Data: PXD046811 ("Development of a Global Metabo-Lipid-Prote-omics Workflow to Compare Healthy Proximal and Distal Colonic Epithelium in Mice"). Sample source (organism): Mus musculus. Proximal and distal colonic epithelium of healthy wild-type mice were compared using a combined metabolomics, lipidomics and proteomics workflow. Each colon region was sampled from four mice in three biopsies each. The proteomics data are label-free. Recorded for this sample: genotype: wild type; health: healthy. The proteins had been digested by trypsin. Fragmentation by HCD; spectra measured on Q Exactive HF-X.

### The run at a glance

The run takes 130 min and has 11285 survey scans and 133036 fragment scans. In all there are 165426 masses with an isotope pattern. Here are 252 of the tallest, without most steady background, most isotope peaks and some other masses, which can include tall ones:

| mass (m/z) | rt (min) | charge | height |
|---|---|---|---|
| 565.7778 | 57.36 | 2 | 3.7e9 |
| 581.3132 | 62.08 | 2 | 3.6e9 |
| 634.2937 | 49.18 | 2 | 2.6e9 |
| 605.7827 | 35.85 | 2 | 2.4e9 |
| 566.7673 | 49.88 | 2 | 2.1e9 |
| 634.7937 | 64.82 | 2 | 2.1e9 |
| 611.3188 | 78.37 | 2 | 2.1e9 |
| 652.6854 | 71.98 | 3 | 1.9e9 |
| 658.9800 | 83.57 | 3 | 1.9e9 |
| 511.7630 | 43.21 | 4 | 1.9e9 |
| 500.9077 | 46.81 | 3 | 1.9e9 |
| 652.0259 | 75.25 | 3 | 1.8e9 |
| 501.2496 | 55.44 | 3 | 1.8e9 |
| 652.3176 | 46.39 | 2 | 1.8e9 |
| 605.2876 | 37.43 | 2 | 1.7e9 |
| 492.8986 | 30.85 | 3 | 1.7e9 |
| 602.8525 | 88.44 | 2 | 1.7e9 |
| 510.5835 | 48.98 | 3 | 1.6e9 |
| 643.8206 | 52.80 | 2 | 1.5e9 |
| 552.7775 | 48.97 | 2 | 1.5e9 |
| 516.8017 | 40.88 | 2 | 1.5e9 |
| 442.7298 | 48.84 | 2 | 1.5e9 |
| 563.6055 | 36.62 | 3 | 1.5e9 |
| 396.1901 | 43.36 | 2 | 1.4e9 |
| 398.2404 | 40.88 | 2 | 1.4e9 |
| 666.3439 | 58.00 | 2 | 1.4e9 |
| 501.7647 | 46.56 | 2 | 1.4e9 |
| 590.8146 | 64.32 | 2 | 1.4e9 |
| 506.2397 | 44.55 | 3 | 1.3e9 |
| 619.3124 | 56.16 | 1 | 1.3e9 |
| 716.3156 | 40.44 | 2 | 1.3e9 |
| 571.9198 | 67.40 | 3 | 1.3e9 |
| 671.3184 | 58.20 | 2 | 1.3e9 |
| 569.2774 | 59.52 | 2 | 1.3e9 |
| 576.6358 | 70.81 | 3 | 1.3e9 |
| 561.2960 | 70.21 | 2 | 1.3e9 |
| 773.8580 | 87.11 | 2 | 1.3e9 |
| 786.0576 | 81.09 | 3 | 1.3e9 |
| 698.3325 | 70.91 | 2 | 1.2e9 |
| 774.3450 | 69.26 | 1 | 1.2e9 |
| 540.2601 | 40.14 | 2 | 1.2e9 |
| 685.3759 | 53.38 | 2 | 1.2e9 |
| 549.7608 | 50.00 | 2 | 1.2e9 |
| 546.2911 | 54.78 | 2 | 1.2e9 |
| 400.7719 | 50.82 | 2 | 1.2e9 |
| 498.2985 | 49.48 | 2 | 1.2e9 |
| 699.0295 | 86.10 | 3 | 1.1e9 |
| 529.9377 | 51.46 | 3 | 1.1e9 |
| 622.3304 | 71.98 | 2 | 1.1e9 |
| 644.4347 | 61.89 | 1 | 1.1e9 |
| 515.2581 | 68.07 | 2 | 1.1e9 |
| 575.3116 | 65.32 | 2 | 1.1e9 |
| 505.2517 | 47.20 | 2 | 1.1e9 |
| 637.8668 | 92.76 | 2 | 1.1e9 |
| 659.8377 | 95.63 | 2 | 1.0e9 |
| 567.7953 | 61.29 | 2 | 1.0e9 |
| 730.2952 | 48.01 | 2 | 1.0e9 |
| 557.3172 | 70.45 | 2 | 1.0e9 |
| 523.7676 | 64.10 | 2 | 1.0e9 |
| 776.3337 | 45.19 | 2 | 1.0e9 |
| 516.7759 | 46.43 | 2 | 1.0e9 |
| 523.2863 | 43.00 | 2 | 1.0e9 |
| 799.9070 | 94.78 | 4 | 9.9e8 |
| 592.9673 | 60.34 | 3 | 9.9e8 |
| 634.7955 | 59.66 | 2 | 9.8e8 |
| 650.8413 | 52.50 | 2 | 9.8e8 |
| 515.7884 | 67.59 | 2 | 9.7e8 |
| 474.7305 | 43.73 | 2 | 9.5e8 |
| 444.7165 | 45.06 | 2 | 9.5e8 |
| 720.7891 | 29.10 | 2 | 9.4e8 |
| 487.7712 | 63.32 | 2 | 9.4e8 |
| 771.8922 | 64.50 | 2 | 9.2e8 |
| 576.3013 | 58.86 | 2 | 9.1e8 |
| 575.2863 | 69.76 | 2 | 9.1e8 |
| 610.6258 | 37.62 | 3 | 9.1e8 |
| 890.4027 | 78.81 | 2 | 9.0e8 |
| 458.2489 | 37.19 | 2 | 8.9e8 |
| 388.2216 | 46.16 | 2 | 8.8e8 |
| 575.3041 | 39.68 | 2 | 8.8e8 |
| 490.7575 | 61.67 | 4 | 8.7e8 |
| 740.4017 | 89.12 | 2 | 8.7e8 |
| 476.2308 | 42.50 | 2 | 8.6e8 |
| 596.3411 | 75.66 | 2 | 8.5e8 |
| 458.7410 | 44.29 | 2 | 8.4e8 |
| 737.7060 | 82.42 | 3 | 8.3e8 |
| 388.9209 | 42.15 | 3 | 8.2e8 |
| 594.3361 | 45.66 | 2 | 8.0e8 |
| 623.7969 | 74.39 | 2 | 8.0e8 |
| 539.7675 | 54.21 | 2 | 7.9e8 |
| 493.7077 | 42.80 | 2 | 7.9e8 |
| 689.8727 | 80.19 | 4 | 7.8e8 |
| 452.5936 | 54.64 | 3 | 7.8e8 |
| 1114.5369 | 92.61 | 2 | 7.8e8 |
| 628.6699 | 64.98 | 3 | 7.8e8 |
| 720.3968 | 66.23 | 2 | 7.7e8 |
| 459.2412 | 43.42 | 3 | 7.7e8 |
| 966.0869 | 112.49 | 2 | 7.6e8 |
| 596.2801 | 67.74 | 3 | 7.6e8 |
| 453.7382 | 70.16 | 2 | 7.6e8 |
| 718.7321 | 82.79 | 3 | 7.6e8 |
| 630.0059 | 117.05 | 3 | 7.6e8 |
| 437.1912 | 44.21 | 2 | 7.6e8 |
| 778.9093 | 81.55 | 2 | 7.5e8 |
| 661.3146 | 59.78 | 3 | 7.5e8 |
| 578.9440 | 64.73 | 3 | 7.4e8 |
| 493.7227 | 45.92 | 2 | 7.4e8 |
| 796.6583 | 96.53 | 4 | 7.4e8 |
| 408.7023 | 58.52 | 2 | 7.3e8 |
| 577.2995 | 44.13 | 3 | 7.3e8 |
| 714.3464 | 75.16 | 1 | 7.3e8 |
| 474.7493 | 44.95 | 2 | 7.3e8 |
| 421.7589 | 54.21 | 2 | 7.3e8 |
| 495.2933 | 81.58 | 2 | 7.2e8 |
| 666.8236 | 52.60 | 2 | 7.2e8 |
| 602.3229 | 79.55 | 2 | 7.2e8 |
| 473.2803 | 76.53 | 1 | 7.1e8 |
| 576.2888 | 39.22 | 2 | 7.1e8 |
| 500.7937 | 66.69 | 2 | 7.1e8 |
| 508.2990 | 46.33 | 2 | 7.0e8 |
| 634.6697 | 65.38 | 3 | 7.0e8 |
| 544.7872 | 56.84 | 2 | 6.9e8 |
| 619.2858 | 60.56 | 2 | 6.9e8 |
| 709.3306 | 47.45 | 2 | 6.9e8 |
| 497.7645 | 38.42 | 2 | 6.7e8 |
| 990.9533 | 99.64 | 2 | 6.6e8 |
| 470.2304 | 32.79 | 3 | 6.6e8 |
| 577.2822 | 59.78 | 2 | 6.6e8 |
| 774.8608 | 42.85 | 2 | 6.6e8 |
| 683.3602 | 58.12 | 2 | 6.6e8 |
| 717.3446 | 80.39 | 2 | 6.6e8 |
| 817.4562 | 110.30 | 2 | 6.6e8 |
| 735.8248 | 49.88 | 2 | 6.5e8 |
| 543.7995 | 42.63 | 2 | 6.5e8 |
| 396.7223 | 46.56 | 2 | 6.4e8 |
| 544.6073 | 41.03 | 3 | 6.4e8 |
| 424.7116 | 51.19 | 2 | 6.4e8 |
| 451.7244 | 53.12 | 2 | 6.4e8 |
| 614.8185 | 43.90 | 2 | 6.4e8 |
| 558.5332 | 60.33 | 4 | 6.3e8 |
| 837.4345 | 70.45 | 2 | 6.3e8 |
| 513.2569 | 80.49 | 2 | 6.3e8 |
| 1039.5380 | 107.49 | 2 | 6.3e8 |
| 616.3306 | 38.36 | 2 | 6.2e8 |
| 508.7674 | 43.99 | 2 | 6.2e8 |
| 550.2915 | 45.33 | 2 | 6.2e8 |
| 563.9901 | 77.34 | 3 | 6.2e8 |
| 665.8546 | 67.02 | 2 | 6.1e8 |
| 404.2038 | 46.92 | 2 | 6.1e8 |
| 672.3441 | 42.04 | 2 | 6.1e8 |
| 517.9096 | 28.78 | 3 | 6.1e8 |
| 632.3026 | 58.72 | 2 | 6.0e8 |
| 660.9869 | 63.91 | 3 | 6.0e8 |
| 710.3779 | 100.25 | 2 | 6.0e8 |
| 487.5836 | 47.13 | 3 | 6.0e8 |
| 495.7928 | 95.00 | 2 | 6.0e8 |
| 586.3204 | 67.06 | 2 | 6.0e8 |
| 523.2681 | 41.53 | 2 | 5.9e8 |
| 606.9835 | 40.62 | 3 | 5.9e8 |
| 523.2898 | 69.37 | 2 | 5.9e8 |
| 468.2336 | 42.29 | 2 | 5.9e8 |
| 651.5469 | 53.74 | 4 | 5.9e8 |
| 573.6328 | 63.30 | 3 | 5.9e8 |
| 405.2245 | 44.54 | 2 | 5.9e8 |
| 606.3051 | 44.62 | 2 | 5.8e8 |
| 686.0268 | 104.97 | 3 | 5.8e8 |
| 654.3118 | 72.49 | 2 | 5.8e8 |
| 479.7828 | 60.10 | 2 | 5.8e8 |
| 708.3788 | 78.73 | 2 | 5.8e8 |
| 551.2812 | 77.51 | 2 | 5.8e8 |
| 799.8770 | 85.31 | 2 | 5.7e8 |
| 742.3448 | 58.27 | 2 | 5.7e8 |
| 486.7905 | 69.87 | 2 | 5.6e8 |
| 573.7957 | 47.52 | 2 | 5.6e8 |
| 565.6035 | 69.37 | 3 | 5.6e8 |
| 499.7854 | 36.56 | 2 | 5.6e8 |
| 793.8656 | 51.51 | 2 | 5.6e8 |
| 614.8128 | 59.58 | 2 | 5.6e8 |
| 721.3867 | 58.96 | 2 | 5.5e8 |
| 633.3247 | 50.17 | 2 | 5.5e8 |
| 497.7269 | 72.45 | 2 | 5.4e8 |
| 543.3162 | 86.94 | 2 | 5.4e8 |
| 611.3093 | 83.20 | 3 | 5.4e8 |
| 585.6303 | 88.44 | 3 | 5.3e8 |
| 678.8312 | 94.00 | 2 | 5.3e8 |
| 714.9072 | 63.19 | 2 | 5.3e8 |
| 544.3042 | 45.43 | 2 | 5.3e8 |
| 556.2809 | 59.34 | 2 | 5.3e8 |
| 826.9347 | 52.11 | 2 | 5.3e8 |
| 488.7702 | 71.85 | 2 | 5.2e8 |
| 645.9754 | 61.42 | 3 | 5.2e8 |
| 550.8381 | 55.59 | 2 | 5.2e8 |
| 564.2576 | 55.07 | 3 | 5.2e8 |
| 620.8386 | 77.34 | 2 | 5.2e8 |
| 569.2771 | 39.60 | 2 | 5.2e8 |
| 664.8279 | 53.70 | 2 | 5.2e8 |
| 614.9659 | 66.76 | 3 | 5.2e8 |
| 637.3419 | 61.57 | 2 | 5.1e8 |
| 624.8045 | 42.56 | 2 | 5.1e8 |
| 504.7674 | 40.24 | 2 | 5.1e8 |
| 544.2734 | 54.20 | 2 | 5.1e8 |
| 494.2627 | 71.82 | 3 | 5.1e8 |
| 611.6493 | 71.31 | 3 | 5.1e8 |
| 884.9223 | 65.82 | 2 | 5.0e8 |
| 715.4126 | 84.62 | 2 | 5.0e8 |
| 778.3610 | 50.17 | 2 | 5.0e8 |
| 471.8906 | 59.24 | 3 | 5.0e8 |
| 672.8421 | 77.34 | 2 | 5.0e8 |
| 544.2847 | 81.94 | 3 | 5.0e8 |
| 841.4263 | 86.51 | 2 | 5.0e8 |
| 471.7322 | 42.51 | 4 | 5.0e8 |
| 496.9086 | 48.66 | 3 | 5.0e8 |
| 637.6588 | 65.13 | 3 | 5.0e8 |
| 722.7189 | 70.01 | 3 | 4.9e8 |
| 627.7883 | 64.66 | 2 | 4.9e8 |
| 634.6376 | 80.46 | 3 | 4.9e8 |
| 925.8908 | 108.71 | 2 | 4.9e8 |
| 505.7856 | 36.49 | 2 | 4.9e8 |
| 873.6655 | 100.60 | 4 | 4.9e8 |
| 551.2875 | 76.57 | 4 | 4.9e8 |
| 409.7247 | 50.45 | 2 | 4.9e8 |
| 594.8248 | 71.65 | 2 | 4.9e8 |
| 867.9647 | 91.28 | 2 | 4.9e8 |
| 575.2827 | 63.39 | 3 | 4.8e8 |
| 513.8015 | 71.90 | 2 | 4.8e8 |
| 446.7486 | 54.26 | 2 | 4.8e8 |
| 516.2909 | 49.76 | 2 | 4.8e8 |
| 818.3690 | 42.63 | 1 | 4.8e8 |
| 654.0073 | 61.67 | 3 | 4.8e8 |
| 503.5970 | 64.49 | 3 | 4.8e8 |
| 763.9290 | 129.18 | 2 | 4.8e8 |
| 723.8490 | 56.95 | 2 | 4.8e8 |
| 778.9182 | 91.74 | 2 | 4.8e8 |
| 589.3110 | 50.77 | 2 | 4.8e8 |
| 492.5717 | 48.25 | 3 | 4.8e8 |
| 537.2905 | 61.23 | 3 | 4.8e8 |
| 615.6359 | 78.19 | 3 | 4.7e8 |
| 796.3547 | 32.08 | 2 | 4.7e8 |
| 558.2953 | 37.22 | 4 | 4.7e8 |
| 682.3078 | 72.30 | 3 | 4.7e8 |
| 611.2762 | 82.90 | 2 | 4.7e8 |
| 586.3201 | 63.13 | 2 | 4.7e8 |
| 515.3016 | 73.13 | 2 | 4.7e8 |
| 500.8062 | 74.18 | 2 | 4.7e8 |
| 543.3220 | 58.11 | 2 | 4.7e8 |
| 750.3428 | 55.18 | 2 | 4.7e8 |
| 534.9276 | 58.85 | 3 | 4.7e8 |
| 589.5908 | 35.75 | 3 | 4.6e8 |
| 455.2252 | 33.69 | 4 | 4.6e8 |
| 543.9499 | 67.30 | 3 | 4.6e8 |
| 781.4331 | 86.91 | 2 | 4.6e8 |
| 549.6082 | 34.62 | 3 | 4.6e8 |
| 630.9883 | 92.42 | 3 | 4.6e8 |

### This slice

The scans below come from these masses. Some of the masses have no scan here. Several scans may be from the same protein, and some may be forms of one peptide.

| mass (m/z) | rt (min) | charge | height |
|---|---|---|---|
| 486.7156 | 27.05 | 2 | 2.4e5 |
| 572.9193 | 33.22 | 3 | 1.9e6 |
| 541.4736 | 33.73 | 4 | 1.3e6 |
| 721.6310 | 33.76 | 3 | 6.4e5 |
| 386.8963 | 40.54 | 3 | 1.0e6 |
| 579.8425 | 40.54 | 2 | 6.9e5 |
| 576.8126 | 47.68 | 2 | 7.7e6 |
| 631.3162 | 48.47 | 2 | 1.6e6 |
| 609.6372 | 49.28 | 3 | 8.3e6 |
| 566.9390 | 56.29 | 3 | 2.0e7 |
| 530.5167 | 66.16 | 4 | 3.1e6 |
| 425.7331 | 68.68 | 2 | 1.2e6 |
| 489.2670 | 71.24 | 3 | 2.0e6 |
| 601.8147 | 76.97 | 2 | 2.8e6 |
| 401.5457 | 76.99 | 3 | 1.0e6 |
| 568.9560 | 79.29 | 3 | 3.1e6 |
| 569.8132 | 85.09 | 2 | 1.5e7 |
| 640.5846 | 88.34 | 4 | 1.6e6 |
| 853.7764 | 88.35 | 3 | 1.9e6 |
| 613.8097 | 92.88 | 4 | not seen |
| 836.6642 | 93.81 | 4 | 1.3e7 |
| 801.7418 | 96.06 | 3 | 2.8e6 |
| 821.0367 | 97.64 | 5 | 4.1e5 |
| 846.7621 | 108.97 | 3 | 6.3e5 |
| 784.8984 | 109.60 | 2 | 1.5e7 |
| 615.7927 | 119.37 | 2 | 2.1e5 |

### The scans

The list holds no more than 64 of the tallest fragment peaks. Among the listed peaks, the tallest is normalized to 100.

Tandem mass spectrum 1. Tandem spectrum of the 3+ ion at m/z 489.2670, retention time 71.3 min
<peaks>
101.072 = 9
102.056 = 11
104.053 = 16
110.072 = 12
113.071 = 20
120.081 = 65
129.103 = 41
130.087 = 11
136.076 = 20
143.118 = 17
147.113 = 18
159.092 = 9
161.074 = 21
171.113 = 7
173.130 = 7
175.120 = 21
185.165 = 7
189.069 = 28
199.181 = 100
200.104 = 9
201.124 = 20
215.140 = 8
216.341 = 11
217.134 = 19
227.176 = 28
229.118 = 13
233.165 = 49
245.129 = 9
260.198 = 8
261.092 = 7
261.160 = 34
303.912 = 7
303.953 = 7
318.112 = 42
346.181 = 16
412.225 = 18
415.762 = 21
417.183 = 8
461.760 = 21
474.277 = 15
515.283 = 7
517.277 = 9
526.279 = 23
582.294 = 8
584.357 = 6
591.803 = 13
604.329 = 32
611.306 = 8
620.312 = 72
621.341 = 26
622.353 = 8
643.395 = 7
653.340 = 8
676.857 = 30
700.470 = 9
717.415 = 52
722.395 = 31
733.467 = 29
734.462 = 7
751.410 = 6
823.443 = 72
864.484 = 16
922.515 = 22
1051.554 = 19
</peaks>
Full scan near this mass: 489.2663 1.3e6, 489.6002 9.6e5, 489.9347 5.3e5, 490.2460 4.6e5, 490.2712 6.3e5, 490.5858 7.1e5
Ions assigned: 175.120 is y1 +R; 346.181 is y3 +GN; 474.277 is y4 +K; 621.341 is y5 +F; 722.395 is y6 +T; 823.443 is y7 +T; 412.225 is y7^2; 922.515 is y8 +V; 461.760 is y8^2; 1051.554 is y9 +E; 526.279 is y9^2; 591.803 is y10^2 +M; 620.312 is y11^2 +G; 676.857 is y12^2 +L; 227.176 is b2 +IL; 604.329 is y5-NH3; 517.277 is y9-H2O^2; 611.306 is y11-H2O^2; 199.181 is a2; 143.118 is LG-CO internal; 161.074 is GM-CO internal; 171.113 is LG internal; 173.130 is VT-CO internal; 189.069 is GM internal; 201.124 is VT internal; 229.118 is EV internal; 261.092 is ME internal; 318.112 is GME internal; 417.183 is GMEV internal; 102.056 is immonium E; 104.053 is immonium M; 120.081 is immonium F
First choice: ILGMEVTTFKGNR 99%
Source protein: Glyoxalase domain-containing protein 5 (Glod5, Q9D8I3)

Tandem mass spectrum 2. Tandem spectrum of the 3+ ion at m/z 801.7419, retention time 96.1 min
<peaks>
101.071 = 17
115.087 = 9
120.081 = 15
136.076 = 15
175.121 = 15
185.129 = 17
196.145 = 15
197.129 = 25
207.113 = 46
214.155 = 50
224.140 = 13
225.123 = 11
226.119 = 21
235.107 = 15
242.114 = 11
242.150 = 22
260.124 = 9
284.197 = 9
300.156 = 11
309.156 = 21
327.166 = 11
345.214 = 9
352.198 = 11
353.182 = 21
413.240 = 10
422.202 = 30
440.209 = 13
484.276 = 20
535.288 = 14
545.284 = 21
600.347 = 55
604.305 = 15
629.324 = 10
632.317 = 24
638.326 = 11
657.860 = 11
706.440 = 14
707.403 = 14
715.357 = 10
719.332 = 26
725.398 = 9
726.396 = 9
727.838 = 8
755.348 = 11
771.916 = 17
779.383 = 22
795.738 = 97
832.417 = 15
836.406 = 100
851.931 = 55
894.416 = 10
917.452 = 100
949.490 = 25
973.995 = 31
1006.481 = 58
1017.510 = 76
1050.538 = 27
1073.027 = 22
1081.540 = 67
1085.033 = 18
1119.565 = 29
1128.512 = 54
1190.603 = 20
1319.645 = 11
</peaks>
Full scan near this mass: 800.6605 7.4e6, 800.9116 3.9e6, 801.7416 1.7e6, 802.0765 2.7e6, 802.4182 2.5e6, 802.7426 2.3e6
Ions assigned: 175.121 is y1 +R; 600.347 is y11^2; 657.860 is y12^2 +D; 771.916 is y14^2 +EV; 851.931 is y15^2 +C[Carbamidomethyl]; 917.452 is y16^2 +M; 973.995 is y17^2 +L; 1017.510 is y18^2 +S; 1081.540 is y19^2 +Q; 242.150 is b2 +QI; 1073.027 is y19-NH3^2; 224.140 is b2-H2O; 225.123 is b2-NH3; 352.198 is b3-H2O; 353.182 is b3-NH3; 101.071 is a1; 214.155 is a2; 795.738 is parent-H2O^3
First choice: QIQSLMC[Carbamidomethyl]EVDGLRGTNEALLR 99%
Source protein: a variant or close relative of Peripherin (Prph, P15331)
Likely co-fragmented peptide: LAVEALSSLDGDLSGR (2+, m/z 801.92): 185.129 is b2; 284.197 is b3; 413.240 is b4; 484.276 is b5; 604.305 is y6; 719.332 is y7; 832.417 is y8; 1006.481 is y10; 1119.565 is y11; 1190.603 is y12; 1319.645 is y13

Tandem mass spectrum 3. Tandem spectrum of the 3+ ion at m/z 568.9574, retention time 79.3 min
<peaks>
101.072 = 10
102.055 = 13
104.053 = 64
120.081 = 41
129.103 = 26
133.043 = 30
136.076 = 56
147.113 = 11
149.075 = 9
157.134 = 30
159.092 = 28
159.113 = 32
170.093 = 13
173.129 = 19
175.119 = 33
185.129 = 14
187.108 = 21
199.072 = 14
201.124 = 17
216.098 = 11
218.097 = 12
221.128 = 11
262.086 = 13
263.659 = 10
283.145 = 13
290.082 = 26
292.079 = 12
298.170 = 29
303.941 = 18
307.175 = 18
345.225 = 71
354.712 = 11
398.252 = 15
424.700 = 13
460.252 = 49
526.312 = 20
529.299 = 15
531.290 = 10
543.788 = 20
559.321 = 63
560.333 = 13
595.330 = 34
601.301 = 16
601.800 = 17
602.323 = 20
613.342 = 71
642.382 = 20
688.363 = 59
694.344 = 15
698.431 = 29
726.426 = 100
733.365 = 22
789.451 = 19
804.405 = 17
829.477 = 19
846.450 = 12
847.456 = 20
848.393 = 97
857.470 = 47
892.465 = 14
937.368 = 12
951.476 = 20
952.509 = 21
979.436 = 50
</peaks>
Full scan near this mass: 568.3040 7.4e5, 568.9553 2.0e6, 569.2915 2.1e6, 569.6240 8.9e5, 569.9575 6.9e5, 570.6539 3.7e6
Ions assigned: 175.119 is y1 +R; 345.225 is y3 +GL; 460.252 is y4 +D; 559.321 is y5 +V; 688.363 is y6 +E; 848.393 is y7 +C[Carbamidomethyl]; 424.700 is y7^2; 979.436 is y8 +M; 398.252 is b3 +RQI; 526.312 is b4 +Q; 263.659 is b4^2; 613.342 is b5 +S; 307.175 is b5^2; 726.426 is b6 +L; 857.470 is b7 +M; 595.330 is b5-H2O; 298.170 is b5-H2O^2; 354.712 is b6-H2O^2; 698.431 is a6; 829.477 is a7; 173.129 is SL-CO internal; 201.124 is SL internal; 216.098 is QS internal; 262.086 is C[Carbamidomethyl]E-CO internal; 290.082 is C[Carbamidomethyl]E internal; 292.079 is MC[Carbamidomethyl] internal; 101.072 is immonium Q; 102.055 is immonium E; 104.053 is immonium M; 133.043 is immonium C(cam)
First choice: RQIQSLMC[Carbamidomethyl]EVDGLR 99%
Source protein: a variant or close relative of Peripherin (Prph, P15331)
Likely co-fragmented peptide: ALYFISPTPK (2+, m/z 568.82): 147.113 is y1; 185.129 is b2; 529.299 is y5; 642.382 is y6; 789.451 is y7; 952.509 is y8

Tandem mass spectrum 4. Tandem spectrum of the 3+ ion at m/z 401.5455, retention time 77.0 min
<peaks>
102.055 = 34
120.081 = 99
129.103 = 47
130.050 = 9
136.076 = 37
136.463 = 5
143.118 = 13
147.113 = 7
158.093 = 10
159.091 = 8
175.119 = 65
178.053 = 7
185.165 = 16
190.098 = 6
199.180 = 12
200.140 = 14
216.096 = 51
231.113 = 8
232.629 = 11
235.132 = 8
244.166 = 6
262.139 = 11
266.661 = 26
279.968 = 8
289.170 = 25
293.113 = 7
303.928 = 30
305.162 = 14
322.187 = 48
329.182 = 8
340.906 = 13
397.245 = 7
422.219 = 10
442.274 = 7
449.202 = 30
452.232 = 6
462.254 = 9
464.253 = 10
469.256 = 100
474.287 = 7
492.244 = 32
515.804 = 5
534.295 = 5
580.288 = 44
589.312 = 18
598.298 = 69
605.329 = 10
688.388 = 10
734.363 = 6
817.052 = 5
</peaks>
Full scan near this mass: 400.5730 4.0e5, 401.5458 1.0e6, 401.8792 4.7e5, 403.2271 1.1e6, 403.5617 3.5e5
Ions assigned: 175.119 is y1 +R; 322.187 is y2 +F; 469.256 is y3 +F; 235.132 is y3^2; 598.298 is y4 +E; 200.140 is b2 +AK; 329.182 is b3 +E; 492.244 is b4 +Y; 605.329 is b5 +L; 158.093 is y1-NH3; 305.162 is y2-NH3; 452.232 is y3-NH3; 580.288 is y4-H2O; 464.253 is a4; 293.113 is EY internal; 534.295 is KEYL internal; 102.055 is immonium E; 120.081 is immonium F; 136.076 is immonium Y
First choice: AKEYLEFFR 99%
Source protein: Zinc finger and BTB domain-containing protein 7A (Zbtb7a, O88939)

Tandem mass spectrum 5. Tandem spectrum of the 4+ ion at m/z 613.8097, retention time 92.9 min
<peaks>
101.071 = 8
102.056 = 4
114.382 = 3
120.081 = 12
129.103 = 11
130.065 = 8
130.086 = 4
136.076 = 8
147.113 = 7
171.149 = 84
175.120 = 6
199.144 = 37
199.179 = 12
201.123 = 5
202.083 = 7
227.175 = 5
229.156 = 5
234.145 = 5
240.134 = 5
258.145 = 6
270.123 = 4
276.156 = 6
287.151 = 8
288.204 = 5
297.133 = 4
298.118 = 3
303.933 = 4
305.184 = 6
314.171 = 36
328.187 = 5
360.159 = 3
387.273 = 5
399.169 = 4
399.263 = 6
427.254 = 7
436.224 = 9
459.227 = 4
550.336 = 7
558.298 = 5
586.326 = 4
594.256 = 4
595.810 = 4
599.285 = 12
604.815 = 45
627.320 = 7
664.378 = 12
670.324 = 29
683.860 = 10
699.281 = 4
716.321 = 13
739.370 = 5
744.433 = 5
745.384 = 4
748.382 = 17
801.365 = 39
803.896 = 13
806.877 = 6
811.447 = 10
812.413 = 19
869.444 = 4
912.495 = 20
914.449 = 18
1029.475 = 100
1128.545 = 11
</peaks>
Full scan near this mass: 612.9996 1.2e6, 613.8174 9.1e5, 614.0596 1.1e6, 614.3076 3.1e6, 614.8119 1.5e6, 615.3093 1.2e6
Ions assigned: 147.113 is y1 +K; 276.156 is y2 +E; 627.320 is y10^2; 683.860 is y11^2 +L; 748.382 is y12^2 +E; 812.413 is y13^2 +Q; 202.083 is b2 +SN; 716.321 is b6; 129.103 is y1-H2O; 130.086 is y1-NH3; 258.145 is y2-H2O; 739.370 is y12-H2O^2; 803.896 is y13-NH3^2; 101.071 is immonium Q; 102.056 is immonium E; 120.081 is immonium F
First choice: SNEKQELQELNDRFANFIEK 90%
Source protein: Peripherin (Prph, P15331)

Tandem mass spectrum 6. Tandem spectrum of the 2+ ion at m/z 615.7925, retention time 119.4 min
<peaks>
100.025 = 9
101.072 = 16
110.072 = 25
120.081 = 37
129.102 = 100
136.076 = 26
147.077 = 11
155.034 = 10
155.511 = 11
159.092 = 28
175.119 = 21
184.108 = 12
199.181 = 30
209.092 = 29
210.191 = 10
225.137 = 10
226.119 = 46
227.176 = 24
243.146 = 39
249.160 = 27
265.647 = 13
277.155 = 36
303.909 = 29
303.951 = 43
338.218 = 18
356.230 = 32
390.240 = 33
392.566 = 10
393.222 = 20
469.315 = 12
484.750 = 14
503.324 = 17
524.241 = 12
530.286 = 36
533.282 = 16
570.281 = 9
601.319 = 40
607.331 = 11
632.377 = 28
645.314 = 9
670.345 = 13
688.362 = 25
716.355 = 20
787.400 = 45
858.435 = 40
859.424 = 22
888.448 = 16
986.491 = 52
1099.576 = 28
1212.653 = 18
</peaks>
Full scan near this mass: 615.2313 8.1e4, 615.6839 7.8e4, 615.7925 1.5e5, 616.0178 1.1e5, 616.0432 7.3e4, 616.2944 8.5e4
Ions assigned: no assignments
First choice: unidentified
Several fragments fit a peptide of similar m/z: NKILYLIQAWAHAFR (3+, m/z 615.35): 175.119 is y1; 243.146 is b2; 356.230 is b3; 393.222 is y3; 469.315 is b4; 530.286 is y4; 601.319 is y5; 632.377 is b5; 787.400 is y6; 858.435 is y7; 986.491 is y8; 1099.576 is y9

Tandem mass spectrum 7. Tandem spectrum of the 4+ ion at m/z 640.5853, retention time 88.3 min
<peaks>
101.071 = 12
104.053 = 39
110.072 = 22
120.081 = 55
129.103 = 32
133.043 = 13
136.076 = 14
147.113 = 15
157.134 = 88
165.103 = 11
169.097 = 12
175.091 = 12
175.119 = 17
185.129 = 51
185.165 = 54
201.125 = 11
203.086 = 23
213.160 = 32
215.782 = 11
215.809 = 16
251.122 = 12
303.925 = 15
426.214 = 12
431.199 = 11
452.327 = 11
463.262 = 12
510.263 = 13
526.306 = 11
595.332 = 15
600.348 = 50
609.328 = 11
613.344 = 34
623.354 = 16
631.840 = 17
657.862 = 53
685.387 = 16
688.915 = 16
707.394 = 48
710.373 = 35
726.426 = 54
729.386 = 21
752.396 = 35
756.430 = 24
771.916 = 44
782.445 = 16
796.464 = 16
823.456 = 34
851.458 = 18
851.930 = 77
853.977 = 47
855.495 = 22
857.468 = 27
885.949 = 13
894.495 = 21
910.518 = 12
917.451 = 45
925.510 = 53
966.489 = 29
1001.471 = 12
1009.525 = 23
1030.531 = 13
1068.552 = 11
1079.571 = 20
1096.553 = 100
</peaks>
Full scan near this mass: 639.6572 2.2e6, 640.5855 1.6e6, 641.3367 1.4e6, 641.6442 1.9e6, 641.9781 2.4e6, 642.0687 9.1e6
Relative to scan 2, the neutral mass is about 156.11 Da heavier. Shared peaks include that scan's y1, y11^2, y12^2, y14^2, y15^2 and y16^2.
Ions assigned: 175.119 is y1 +R; 600.348 is y11^2; 657.862 is y12^2 +D; 707.394 is y13^2 +V; 771.916 is y14^2 +E; 851.930 is y15^2 +C[Carbamidomethyl]; 917.451 is y16^2 +M; 526.306 is b4; 613.344 is b5 +S; 726.426 is b6 +L; 857.468 is b7 +M; 595.332 is b5-H2O; 101.071 is immonium Q; 104.053 is immonium M; 133.043 is immonium C(cam)
First choice: RQIQSLMC[Carbamidomethyl]EVDGLRGTNEALLR 90%
Source protein: a variant or close relative of Peripherin (Prph, P15331)
Likely co-fragmented peptide: MALDVEIATYR (2+, m/z 641.33): 203.086 is b2; 431.199 is b4; 623.354 is y5; 752.396 is y6; 851.458 is y7; 966.489 is y8; 1079.571 is y9

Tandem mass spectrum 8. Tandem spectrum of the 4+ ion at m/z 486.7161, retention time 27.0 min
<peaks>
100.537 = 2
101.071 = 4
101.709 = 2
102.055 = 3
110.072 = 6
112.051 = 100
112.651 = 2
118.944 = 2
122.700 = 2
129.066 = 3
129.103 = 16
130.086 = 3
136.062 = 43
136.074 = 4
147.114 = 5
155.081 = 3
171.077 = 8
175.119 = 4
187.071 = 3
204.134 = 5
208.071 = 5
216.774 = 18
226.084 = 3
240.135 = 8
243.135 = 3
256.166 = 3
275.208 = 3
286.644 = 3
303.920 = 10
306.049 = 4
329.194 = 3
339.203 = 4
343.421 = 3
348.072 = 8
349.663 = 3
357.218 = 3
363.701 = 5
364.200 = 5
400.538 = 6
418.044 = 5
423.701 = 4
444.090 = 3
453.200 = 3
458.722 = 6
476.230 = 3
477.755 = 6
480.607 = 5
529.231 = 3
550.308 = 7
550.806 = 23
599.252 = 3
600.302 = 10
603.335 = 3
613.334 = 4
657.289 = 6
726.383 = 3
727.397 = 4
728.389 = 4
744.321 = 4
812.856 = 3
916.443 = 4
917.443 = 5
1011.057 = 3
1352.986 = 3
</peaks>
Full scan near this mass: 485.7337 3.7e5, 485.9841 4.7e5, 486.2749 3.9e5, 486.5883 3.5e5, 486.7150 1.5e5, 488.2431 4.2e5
Ions assigned: no assignments
First choice: not identified

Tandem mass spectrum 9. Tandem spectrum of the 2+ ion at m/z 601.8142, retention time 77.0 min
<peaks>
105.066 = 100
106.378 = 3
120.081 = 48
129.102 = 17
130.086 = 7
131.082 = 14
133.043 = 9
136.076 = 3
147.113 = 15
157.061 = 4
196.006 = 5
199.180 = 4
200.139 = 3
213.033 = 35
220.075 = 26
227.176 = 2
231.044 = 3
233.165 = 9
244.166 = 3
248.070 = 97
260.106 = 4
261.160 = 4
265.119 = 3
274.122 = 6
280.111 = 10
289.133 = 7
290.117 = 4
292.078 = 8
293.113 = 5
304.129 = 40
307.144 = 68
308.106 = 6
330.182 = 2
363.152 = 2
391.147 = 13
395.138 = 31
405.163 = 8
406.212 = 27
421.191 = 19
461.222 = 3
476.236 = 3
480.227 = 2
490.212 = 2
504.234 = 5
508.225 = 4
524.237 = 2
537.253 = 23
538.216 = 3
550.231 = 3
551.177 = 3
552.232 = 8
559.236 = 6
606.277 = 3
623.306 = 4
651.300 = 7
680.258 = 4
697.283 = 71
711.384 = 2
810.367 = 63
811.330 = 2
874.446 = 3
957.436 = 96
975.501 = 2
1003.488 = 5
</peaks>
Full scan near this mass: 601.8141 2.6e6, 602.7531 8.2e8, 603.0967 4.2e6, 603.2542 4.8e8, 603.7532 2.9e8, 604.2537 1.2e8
Ions assigned: 711.384 is y5; 874.446 is y6 +Y; 1003.488 is y7 +E; 200.139 is b2 +AK; 120.081 is immonium F; 136.076 is immonium Y
First choice: AKEYLEFFR 50%; KAEYLEFFR 5%; other 45%
Source protein: Zinc finger and BTB domain-containing protein 7A (Zbtb7a, O88939), if the peptide is right

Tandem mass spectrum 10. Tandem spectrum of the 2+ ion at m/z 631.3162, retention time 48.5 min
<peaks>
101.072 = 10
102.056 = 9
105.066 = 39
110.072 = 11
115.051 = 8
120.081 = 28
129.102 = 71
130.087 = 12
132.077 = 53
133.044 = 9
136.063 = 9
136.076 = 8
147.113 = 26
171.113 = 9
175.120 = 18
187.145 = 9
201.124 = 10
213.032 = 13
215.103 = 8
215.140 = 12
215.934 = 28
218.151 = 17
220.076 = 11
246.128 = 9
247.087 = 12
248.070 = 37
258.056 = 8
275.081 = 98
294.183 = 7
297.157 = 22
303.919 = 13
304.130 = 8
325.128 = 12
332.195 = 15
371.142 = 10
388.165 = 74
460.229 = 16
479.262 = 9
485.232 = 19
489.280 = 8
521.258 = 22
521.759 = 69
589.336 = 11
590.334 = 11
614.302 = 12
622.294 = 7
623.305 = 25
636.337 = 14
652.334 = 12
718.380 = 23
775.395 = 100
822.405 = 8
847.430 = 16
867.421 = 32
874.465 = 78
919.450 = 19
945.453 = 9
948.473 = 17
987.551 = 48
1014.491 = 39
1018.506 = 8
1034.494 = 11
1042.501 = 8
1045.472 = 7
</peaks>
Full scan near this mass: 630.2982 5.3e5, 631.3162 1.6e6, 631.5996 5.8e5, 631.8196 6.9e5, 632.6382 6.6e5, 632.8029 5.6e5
Ions assigned: 147.113 is y1 +K; 589.336 is y5; 718.380 is y6 +E; 775.395 is y7 +G; 874.465 is y8 +V; 987.551 is y9 +L; 275.081 is b2 +NC[Carbamidomethyl]; 388.165 is b3 +L; 129.102 is y1-H2O; 130.087 is y1-NH3; 258.056 is b2-NH3; 371.142 is b3-NH3; 247.087 is a2; 102.056 is immonium E; 133.044 is immonium C(cam)
First choice: NC[Carbamidomethyl]LVGENNTLK 99%
Source protein: Tyrosine-protein kinase Fer (Fer, P70451)

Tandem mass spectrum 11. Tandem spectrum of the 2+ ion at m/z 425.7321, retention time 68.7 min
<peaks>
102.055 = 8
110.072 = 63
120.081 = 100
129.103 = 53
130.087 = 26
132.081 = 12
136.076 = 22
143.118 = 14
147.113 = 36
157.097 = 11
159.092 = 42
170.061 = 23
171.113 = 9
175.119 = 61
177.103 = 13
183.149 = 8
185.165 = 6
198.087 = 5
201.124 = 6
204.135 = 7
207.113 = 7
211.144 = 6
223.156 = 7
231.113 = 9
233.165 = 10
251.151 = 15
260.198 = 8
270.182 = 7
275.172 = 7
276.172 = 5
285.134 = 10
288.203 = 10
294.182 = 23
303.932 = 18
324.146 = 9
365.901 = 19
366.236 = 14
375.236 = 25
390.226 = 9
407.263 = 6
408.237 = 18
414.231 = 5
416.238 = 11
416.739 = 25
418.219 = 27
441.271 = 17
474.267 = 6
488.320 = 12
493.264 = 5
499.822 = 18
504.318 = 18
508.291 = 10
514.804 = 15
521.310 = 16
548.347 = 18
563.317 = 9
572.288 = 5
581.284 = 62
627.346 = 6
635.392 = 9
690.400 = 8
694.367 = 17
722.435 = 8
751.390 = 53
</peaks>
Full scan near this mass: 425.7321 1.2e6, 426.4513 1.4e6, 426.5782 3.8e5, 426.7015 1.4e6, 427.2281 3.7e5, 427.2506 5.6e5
Ions assigned: 175.119 is y1 +R; 418.219 is y3 +GW; 581.284 is y4 +Y; 694.367 is y5 +I; 751.390 is y6 +G; 157.097 is b2 +VG; 270.182 is b3 +I; 129.103 is a2; 136.076 is immonium Y; 159.092 is immonium W
First choice: VGIYGWR 98%
Source protein: Delta-sarcoglycan (Sgcd, P82347) (or a close relative)

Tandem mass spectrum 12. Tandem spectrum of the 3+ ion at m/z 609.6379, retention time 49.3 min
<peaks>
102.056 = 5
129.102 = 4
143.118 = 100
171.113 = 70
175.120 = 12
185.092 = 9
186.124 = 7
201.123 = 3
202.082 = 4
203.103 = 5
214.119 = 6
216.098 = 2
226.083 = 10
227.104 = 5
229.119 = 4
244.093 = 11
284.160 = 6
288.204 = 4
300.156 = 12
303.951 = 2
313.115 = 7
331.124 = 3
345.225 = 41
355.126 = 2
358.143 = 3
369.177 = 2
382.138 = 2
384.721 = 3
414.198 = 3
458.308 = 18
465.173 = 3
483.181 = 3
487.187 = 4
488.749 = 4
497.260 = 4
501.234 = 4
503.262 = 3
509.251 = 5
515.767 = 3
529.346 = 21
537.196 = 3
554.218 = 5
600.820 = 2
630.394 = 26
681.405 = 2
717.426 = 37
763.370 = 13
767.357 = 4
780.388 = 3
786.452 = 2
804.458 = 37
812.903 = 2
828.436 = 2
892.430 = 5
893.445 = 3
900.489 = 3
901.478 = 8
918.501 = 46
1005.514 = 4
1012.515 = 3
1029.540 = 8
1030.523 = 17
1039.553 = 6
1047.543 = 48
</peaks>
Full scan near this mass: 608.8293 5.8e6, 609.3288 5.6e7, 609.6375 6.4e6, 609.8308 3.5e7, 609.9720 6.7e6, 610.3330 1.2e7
Ions assigned: 1039.553 is y9; 763.370 is y13^2; 509.251 is y13^3; 812.903 is y14^2 +V; 203.103 is b2 +TT; 129.102 is y1-H2O; 185.092 is b2-H2O; 284.160 is b3-H2O; 102.056 is immonium E
First choice: TTVPEMEPLQDSHSKK 60%; other 40%
Source protein: Peripherin (Prph, P15331), if the peptide is right

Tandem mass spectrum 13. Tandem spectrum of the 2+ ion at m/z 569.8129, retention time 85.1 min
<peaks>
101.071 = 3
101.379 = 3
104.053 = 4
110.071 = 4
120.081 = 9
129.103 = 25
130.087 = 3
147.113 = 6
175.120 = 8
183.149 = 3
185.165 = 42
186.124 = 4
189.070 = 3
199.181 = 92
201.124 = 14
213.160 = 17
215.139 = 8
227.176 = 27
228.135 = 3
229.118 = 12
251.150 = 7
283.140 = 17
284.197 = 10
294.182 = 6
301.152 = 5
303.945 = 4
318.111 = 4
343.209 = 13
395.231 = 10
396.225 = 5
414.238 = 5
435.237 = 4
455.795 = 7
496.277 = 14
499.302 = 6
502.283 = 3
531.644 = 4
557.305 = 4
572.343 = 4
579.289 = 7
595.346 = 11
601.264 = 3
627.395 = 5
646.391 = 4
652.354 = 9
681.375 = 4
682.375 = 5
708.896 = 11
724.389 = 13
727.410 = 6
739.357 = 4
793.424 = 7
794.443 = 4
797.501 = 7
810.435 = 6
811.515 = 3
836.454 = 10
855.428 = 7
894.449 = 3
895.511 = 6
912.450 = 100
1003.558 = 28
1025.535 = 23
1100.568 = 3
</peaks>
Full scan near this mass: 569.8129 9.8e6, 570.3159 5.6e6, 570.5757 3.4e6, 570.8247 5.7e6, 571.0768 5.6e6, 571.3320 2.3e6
Relative to scan 1, the neutral mass is about 327.17 Da lighter. Shared peaks include scan 1's b2. Moved by the same mass: that scan's y4 to 147.113 (y1 here), y5 to 294.182 (y2 here), y6 to 395.231 (y3 here), y7 to 496.277 (y4 here), y8 to 595.346 (y5 here).
Ions assigned: 147.113 is y1 +K; 294.182 is y2 +F; 395.231 is y3 +T; 496.277 is y4 +T; 595.346 is y5 +V; 724.389 is y6 +E; 855.428 is y7 +M; 912.450 is y8 +G; 1025.535 is y9 +L; 227.176 is b2 +IL; 284.197 is b3 +G; 129.103 is y1-H2O; 130.087 is y1-NH3; 894.449 is y8-H2O; 199.181 is a2; 189.070 is GM internal; 201.124 is VT internal; 229.118 is EV internal; 318.111 is GME internal; 104.053 is immonium M; 120.081 is immonium F
First choice: ILGMEVTTFK 99%
Source protein: Glyoxalase domain-containing protein 5 (Glod5, Q9D8I3)
Likely co-fragmented peptide: C[Carbamidomethyl]SIHLQLQGLVDPAR (3+, m/z 569.64): 175.120 is y1; 343.209 is y3; 557.305 is y5; 727.410 is y7; 739.357 is b6

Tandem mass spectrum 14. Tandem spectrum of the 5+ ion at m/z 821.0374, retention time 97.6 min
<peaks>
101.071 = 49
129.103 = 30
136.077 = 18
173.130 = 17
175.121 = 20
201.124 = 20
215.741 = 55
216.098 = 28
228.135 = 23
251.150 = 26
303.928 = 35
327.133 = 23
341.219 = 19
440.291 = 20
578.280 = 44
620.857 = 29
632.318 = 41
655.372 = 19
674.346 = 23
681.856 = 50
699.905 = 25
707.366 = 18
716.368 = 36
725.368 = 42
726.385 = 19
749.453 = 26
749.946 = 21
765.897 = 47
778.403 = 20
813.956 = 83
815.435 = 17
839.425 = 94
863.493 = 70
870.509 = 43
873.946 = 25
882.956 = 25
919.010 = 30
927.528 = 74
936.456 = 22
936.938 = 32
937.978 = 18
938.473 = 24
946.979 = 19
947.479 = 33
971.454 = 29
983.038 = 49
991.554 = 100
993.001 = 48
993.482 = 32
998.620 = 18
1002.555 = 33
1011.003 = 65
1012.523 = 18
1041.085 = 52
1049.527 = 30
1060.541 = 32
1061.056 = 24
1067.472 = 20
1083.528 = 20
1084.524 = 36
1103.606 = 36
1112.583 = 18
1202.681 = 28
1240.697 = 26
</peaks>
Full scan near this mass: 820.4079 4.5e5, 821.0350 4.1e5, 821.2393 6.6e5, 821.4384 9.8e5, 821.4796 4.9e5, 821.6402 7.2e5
Ions assigned: 175.121 is y1 +R; 870.509 is y8; 699.905 is y13^2; 813.956 is y15^2 +EV; 863.493 is y16^2 +V; 927.528 is y17^2 +Q; 991.554 is y18^2 +Q; 1041.085 is y19^2 +V; 251.150 is b2 +LH; 632.318 is b10^2; 681.856 is b11^2 +V; 725.368 is b12^2 +S; 839.425 is b14^2 +VE; 882.956 is b15^2 +S; 946.979 is b16^2 +Q; 1011.003 is b17^2 +Q; 674.346 is b17^3; 1060.541 is b18^2 +V; 707.366 is b18^3; 919.010 is y17-NH3^2; 983.038 is y18-NH3^2; 716.368 is b12-H2O^2; 765.897 is b13-H2O^2; 873.946 is b15-H2O^2; 937.978 is b16-H2O^2; 938.473 is b16-NH3^2; 173.130 is TV-CO internal; 201.124 is TV internal; 216.098 is SQ internal; 228.135 is QV internal; 341.219 is LQV internal; 101.071 is immonium Q; 947.479 is b16^2 iso1
First choice: LHEEELRDLQVSVESQQVQQVEVEATVKPELTAALR 90%
Source protein: Peripherin (Prph, P15331)

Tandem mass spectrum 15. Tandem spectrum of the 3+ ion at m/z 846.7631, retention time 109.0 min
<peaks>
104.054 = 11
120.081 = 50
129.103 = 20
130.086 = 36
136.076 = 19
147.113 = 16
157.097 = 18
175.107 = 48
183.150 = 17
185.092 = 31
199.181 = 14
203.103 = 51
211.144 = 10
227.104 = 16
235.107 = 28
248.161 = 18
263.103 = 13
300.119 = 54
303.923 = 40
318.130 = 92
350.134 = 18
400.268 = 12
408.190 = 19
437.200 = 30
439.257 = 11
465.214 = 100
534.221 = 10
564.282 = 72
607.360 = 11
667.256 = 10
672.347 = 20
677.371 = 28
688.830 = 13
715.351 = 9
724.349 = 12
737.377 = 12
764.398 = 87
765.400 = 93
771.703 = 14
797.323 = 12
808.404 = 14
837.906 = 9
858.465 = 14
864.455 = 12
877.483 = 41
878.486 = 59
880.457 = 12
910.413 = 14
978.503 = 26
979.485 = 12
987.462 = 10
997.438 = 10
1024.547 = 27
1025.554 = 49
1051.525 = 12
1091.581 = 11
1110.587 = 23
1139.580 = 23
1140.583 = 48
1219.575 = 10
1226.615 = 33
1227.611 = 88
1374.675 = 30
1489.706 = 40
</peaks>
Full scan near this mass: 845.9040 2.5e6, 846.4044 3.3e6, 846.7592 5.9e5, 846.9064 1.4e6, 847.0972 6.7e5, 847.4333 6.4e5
Ions assigned: 607.360 is y5; 864.455 is y7 +QE; 978.503 is y8 +N; 1091.581 is y9 +L; 211.144 is b2 +LP; 688.830 is b12^2; 724.349 is b13^2 +A; 837.906 is b15^2 +LN; 715.351 is b13-H2O^2; 183.150 is a2; 104.054 is immonium M; 120.081 is immonium F
First choice: LPSERLDFSMAEALNQEFLATR 90%
Source protein: Peripherin (Prph, P15331)
Likely co-fragmented peptide: TTDFSDFLSIVGC[Carbamidomethyl]TK (2+, m/z 845.90): 147.113 is y1; 203.103 is b2; 248.161 is y2; 318.130 is b3; 408.190 is y3; 465.214 is y4; 564.282 is y5; 667.256 is b6; 764.398 is y7; 877.483 is y8; 1024.547 is y9; 1139.580 is y10; 1226.615 is y11

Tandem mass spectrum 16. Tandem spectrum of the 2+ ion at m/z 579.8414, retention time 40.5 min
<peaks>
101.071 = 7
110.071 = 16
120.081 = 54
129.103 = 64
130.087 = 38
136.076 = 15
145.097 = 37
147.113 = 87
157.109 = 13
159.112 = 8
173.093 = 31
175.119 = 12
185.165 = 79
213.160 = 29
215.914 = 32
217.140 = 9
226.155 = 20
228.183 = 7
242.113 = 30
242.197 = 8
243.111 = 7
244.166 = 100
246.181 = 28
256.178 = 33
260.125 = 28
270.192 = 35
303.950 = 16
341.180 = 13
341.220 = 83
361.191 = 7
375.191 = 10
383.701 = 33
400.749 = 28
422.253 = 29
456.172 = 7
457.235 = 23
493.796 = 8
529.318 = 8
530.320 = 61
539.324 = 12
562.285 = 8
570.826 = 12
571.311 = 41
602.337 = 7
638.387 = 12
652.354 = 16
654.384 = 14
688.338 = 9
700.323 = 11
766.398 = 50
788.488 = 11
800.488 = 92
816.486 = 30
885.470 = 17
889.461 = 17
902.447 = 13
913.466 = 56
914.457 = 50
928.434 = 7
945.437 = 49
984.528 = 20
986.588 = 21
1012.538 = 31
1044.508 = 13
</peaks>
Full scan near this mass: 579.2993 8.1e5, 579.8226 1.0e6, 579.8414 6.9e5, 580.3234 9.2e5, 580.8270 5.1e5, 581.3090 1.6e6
Ions assigned: 147.113 is y1 +K; 246.181 is y2 +V; 800.488 is y7; 400.749 is y7^2; 986.588 is y9 +SV; 493.796 is y9^2; 529.318 is y10^2 +A; 173.093 is b2 +TA; 260.125 is b3 +S; 129.103 is y1-H2O; 130.087 is y1-NH3; 242.113 is b3-H2O; 341.180 is b4-H2O; 145.097 is a2; 654.384 is PKVETV internal
First choice: TASVPKVETVK 99%
Source protein: Eukaryotic translation initiation factor 5 (Eif5, P59325)

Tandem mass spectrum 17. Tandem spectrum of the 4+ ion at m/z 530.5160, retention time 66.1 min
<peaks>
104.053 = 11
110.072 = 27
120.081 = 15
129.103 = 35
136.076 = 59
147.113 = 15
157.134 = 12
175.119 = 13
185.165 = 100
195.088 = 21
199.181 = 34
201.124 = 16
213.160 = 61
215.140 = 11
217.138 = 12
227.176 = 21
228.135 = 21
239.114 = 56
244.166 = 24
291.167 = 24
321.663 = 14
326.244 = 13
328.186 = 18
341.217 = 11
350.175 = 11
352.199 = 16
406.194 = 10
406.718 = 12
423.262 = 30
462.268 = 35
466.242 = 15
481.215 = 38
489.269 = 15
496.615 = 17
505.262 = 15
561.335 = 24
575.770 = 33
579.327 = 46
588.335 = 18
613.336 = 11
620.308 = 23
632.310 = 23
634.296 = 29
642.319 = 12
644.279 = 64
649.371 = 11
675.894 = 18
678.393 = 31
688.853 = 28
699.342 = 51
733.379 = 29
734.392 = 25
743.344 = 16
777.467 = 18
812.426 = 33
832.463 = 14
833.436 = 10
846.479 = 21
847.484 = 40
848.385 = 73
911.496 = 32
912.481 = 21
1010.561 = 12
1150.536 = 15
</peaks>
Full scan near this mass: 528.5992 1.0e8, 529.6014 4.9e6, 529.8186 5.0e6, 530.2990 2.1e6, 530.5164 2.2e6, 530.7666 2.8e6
Ions assigned: 147.113 is y1 +K; 244.166 is y2 +P; 1150.536 is y10; 575.770 is y10^2; 632.310 is y11^2 +I; 688.853 is y12^2 +I; 481.215 is b5; 644.279 is b6 +Y; 743.344 is b7 +V; 129.103 is y1-H2O; 326.244 is VII internal; 104.053 is immonium M; 110.072 is immonium H; 136.076 is immonium Y
First choice: HATGNYVIIMDADLSHHPK 90%
Source protein: Dolichol-phosphate mannosyltransferase subunit 1 (Dpm1, O70152)

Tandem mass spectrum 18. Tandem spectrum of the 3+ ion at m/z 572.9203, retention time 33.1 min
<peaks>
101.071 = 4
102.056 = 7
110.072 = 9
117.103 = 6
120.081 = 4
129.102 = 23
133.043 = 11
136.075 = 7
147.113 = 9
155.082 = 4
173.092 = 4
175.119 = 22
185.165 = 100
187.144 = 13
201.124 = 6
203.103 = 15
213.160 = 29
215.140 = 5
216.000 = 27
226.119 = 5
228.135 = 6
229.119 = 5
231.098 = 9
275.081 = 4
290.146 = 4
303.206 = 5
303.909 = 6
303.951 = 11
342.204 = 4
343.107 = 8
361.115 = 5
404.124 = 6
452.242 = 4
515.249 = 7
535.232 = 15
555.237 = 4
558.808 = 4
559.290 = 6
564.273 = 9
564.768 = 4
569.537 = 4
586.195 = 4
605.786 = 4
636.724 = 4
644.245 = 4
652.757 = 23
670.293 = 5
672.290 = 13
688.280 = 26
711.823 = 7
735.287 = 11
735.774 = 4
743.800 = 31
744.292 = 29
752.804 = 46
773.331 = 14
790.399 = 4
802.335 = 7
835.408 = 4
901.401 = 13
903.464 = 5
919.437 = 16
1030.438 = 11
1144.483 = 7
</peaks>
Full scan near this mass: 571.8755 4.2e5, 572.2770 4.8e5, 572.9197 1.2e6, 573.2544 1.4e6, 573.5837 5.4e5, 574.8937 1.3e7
Ions assigned: 175.119 is y1 +R; 290.146 is y2 +D; 535.232 is y4 +NM; 672.290 is y5 +H; 773.331 is y6 +T; 901.401 is y7 +Q; 1030.438 is y8 +E; 1144.483 is y9 +N; 652.757 is y10^2 +C[Carbamidomethyl]; 688.280 is y11^2 +A; 752.804 is y12^2 +E; 802.335 is y13^2 +V; 213.160 is b2 +LV; 342.204 is b3 +E; 644.245 is y10-NH3^2; 743.800 is y12-H2O^2; 744.292 is y12-NH3^2; 670.293 is b6-NH3; 185.165 is a2; 201.124 is VE-CO internal; 229.119 is VE internal; 275.081 is C[Carbamidomethyl]N internal; 404.124 is C[Carbamidomethyl]NE internal; 101.071 is immonium Q; 102.056 is immonium E; 110.072 is immonium H; 133.043 is immonium C(cam)
First choice: LVEAC[Carbamidomethyl]NEQTHNMDR 99%
Source protein: Myotubularin-related protein 9 (Mtmr9, Q9Z2D0)

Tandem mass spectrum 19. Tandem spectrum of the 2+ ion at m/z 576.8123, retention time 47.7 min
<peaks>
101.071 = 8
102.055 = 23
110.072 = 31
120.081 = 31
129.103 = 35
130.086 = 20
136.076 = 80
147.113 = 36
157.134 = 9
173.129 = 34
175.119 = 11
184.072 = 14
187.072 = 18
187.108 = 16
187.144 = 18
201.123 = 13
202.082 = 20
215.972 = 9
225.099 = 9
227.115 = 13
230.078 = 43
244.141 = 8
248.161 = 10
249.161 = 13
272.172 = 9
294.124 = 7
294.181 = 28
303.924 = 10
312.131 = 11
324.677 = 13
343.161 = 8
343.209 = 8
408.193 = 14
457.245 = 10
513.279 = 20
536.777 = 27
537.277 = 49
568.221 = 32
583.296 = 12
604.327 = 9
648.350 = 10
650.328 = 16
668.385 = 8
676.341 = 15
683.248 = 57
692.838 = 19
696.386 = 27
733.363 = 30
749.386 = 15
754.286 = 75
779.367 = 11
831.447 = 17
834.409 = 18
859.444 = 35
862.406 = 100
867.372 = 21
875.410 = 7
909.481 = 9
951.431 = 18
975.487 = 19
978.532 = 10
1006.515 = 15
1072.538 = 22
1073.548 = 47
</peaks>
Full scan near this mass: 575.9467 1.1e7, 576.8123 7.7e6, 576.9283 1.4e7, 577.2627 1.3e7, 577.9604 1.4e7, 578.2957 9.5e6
Ions assigned: 147.113 is y1 +K; 294.181 is y2 +F; 457.245 is y3 +Y; 909.481 is y8; 244.141 is b2 +SR; 583.296 is b6; 696.386 is b7 +L; 859.444 is b8 +Y; 1006.515 is b9 +F; 129.103 is y1-H2O; 130.086 is y1-NH3; 227.115 is b2-NH3; 668.385 is a7; 831.447 is a8; 120.081 is immonium F; 136.076 is immonium Y
First choice: SRPGNALYFK 99%
Source protein: Delta-sarcoglycan (Sgcd, P82347)
Likely co-fragmented peptide: NDISSHPPVEGSYAPR (3+, m/z 575.94): 175.119 is y1; 230.078 is b2; 272.172 is y2; 343.161 is b3; 343.209 is y3; 650.328 is y6; 779.367 is y7; 975.487 is y9; 1072.538 is y10

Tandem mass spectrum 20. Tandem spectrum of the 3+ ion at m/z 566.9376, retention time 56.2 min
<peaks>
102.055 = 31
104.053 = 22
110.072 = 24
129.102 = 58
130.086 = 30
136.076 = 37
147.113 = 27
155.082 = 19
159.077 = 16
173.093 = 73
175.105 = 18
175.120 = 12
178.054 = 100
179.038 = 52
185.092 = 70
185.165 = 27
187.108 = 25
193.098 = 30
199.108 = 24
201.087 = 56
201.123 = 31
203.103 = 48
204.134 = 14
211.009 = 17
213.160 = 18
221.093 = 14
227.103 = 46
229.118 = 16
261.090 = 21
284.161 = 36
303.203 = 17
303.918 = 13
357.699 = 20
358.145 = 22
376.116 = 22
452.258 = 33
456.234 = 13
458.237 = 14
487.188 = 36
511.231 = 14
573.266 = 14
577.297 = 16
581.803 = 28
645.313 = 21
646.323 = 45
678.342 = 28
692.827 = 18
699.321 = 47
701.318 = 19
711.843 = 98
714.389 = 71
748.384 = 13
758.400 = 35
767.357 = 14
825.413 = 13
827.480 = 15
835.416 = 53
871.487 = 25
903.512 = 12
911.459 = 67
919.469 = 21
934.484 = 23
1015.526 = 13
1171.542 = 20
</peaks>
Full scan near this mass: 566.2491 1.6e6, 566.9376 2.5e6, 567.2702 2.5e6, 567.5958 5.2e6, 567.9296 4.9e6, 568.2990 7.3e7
Ions assigned: 147.113 is y1 +K; 458.237 is y4 +SHS; 573.266 is y5 +D; 701.318 is y6 +Q; 911.459 is y8 +PL; 456.234 is y8^2; 1171.542 is y10 +ME; 699.321 is y12^2 +PE; 203.103 is b2 +TT; 129.102 is y1-H2O; 130.086 is y1-NH3; 185.092 is b2-H2O; 284.161 is b3-H2O; 358.145 is PEM internal; 487.188 is PEME internal; 102.055 is immonium E; 104.053 is immonium M; 110.072 is immonium H
First choice: TTVPEMEPLQDSHSK 99%
Source protein: Peripherin (Prph, P15331)

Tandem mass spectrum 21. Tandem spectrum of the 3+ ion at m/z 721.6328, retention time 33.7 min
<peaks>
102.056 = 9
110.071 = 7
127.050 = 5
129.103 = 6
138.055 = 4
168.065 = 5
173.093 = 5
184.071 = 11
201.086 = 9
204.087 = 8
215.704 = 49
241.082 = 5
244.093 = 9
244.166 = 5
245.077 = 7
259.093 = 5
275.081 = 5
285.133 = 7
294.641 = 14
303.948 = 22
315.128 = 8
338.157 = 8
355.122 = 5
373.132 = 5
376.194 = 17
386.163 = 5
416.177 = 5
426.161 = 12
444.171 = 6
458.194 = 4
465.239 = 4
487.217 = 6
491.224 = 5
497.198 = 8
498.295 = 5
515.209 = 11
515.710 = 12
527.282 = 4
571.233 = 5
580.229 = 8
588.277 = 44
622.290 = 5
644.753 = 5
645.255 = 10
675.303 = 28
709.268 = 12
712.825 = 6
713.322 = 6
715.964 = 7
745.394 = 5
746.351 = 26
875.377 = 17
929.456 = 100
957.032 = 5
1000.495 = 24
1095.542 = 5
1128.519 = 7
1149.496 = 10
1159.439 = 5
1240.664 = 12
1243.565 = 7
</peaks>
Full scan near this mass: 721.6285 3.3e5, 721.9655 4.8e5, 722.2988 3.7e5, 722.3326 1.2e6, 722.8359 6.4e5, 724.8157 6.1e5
Ions assigned: 376.194 is y4; 491.224 is y5 +D; 588.277 is y6 +P; 294.641 is y6^2; 675.303 is y7 +S; 338.157 is y7^2; 746.351 is y8 +A; 875.377 is y9 +E; 285.133 is b2 +HF; 458.194 is b7^2; 515.710 is b8^2 +D; 1159.439 is b9 +E; 580.229 is b9^2; 644.753 is b10^2 +E; 709.268 is b11^2 +E; 571.233 is b9-H2O^2; 715.964 is parent-NH3^3; 102.056 is immonium E; 110.071 is immonium H
First choice: HFKDEEEDEEEASPDGSGR 99%
Source protein: Zinc finger and BTB domain-containing protein 7A (Zbtb7a, O88939)

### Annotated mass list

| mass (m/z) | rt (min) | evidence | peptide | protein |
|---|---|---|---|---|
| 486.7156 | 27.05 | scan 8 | unlabelled | - |
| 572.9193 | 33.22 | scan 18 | LVEAC[Carbamidomethyl]NEQTHNMDR | Mtmr9 |
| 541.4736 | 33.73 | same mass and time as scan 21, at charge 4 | HFKDEEEDEEEASPDGSGR | Zbtb7a |
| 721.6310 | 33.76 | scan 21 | HFKDEEEDEEEASPDGSGR | Zbtb7a |
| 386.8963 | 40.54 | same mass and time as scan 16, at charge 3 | TASVPKVETVK | Eif5 |
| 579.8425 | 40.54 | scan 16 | TASVPKVETVK | Eif5 |
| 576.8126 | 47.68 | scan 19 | SRPGNALYFK | Sgcd |
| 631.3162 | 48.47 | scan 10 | NC[Carbamidomethyl]LVGENNTLK | Fer |
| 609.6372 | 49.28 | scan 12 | TTVPEMEPLQDSHSKK (uncertain) | Prph, if the peptide is right |
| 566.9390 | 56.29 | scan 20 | TTVPEMEPLQDSHSK | Prph |
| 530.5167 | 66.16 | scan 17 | HATGNYVIIMDADLSHHPK | Dpm1 |
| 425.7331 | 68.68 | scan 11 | VGIYGWR | Sgcd (or a close relative) |
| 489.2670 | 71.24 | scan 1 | ILGMEVTTFKGNR | Glod5 |
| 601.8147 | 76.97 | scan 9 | AKEYLEFFR (only a guess) | Zbtb7a, if the peptide is right |
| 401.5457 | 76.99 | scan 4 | AKEYLEFFR | Zbtb7a |
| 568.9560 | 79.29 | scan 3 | RQIQSLMC[Carbamidomethyl]EVDGLR | a variant or close relative of Prph |
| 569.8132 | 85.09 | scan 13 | ILGMEVTTFK | Glod5 |
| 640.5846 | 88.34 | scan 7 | RQIQSLMC[Carbamidomethyl]EVDGLRGTNEALLR | a variant or close relative of Prph |
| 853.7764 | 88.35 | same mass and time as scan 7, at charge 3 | RQIQSLMC[Carbamidomethyl]EVDGLRGTNEALLR | a variant or close relative of Prph |
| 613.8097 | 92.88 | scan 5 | SNEKQELQELNDRFANFIEK | Prph |
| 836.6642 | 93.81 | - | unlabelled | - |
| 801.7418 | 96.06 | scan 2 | QIQSLMC[Carbamidomethyl]EVDGLRGTNEALLR | a variant or close relative of Prph |
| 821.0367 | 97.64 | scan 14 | LHEEELRDLQVSVESQQVQQVEVEATVKPELTAALR | Prph |
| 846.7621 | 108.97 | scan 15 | LPSERLDFSMAEALNQEFLATR | Prph |
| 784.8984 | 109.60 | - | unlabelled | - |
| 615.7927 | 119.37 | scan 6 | unlabelled | - |

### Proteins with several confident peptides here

- Scans 1 and 13: 2 peptides of Glyoxalase domain-containing protein 5 (Glod5, Q9D8I3). These scans cover residues 46-58 of its 148 residues.
- Scans 2, 3, 5, 7, 14, 15 and 20: 7 peptides of Peripherin (Prph, P15331) or of its close relatives. Scan 12 may belong here too.
- Scans 4 and 21: 2 peptides of Zinc finger and BTB domain-containing protein 7A (Zbtb7a, O88939). These scans cover residues 157-165 and 525-543 of its 569 residues. Scan 9 may belong here too.
- Scans 11 and 19: 2 peptides of Delta-sarcoglycan (Sgcd, P82347). These scans cover residues 24-30 and 95-104 of its 289 residues. 1 of the peptides could also come from a close relative.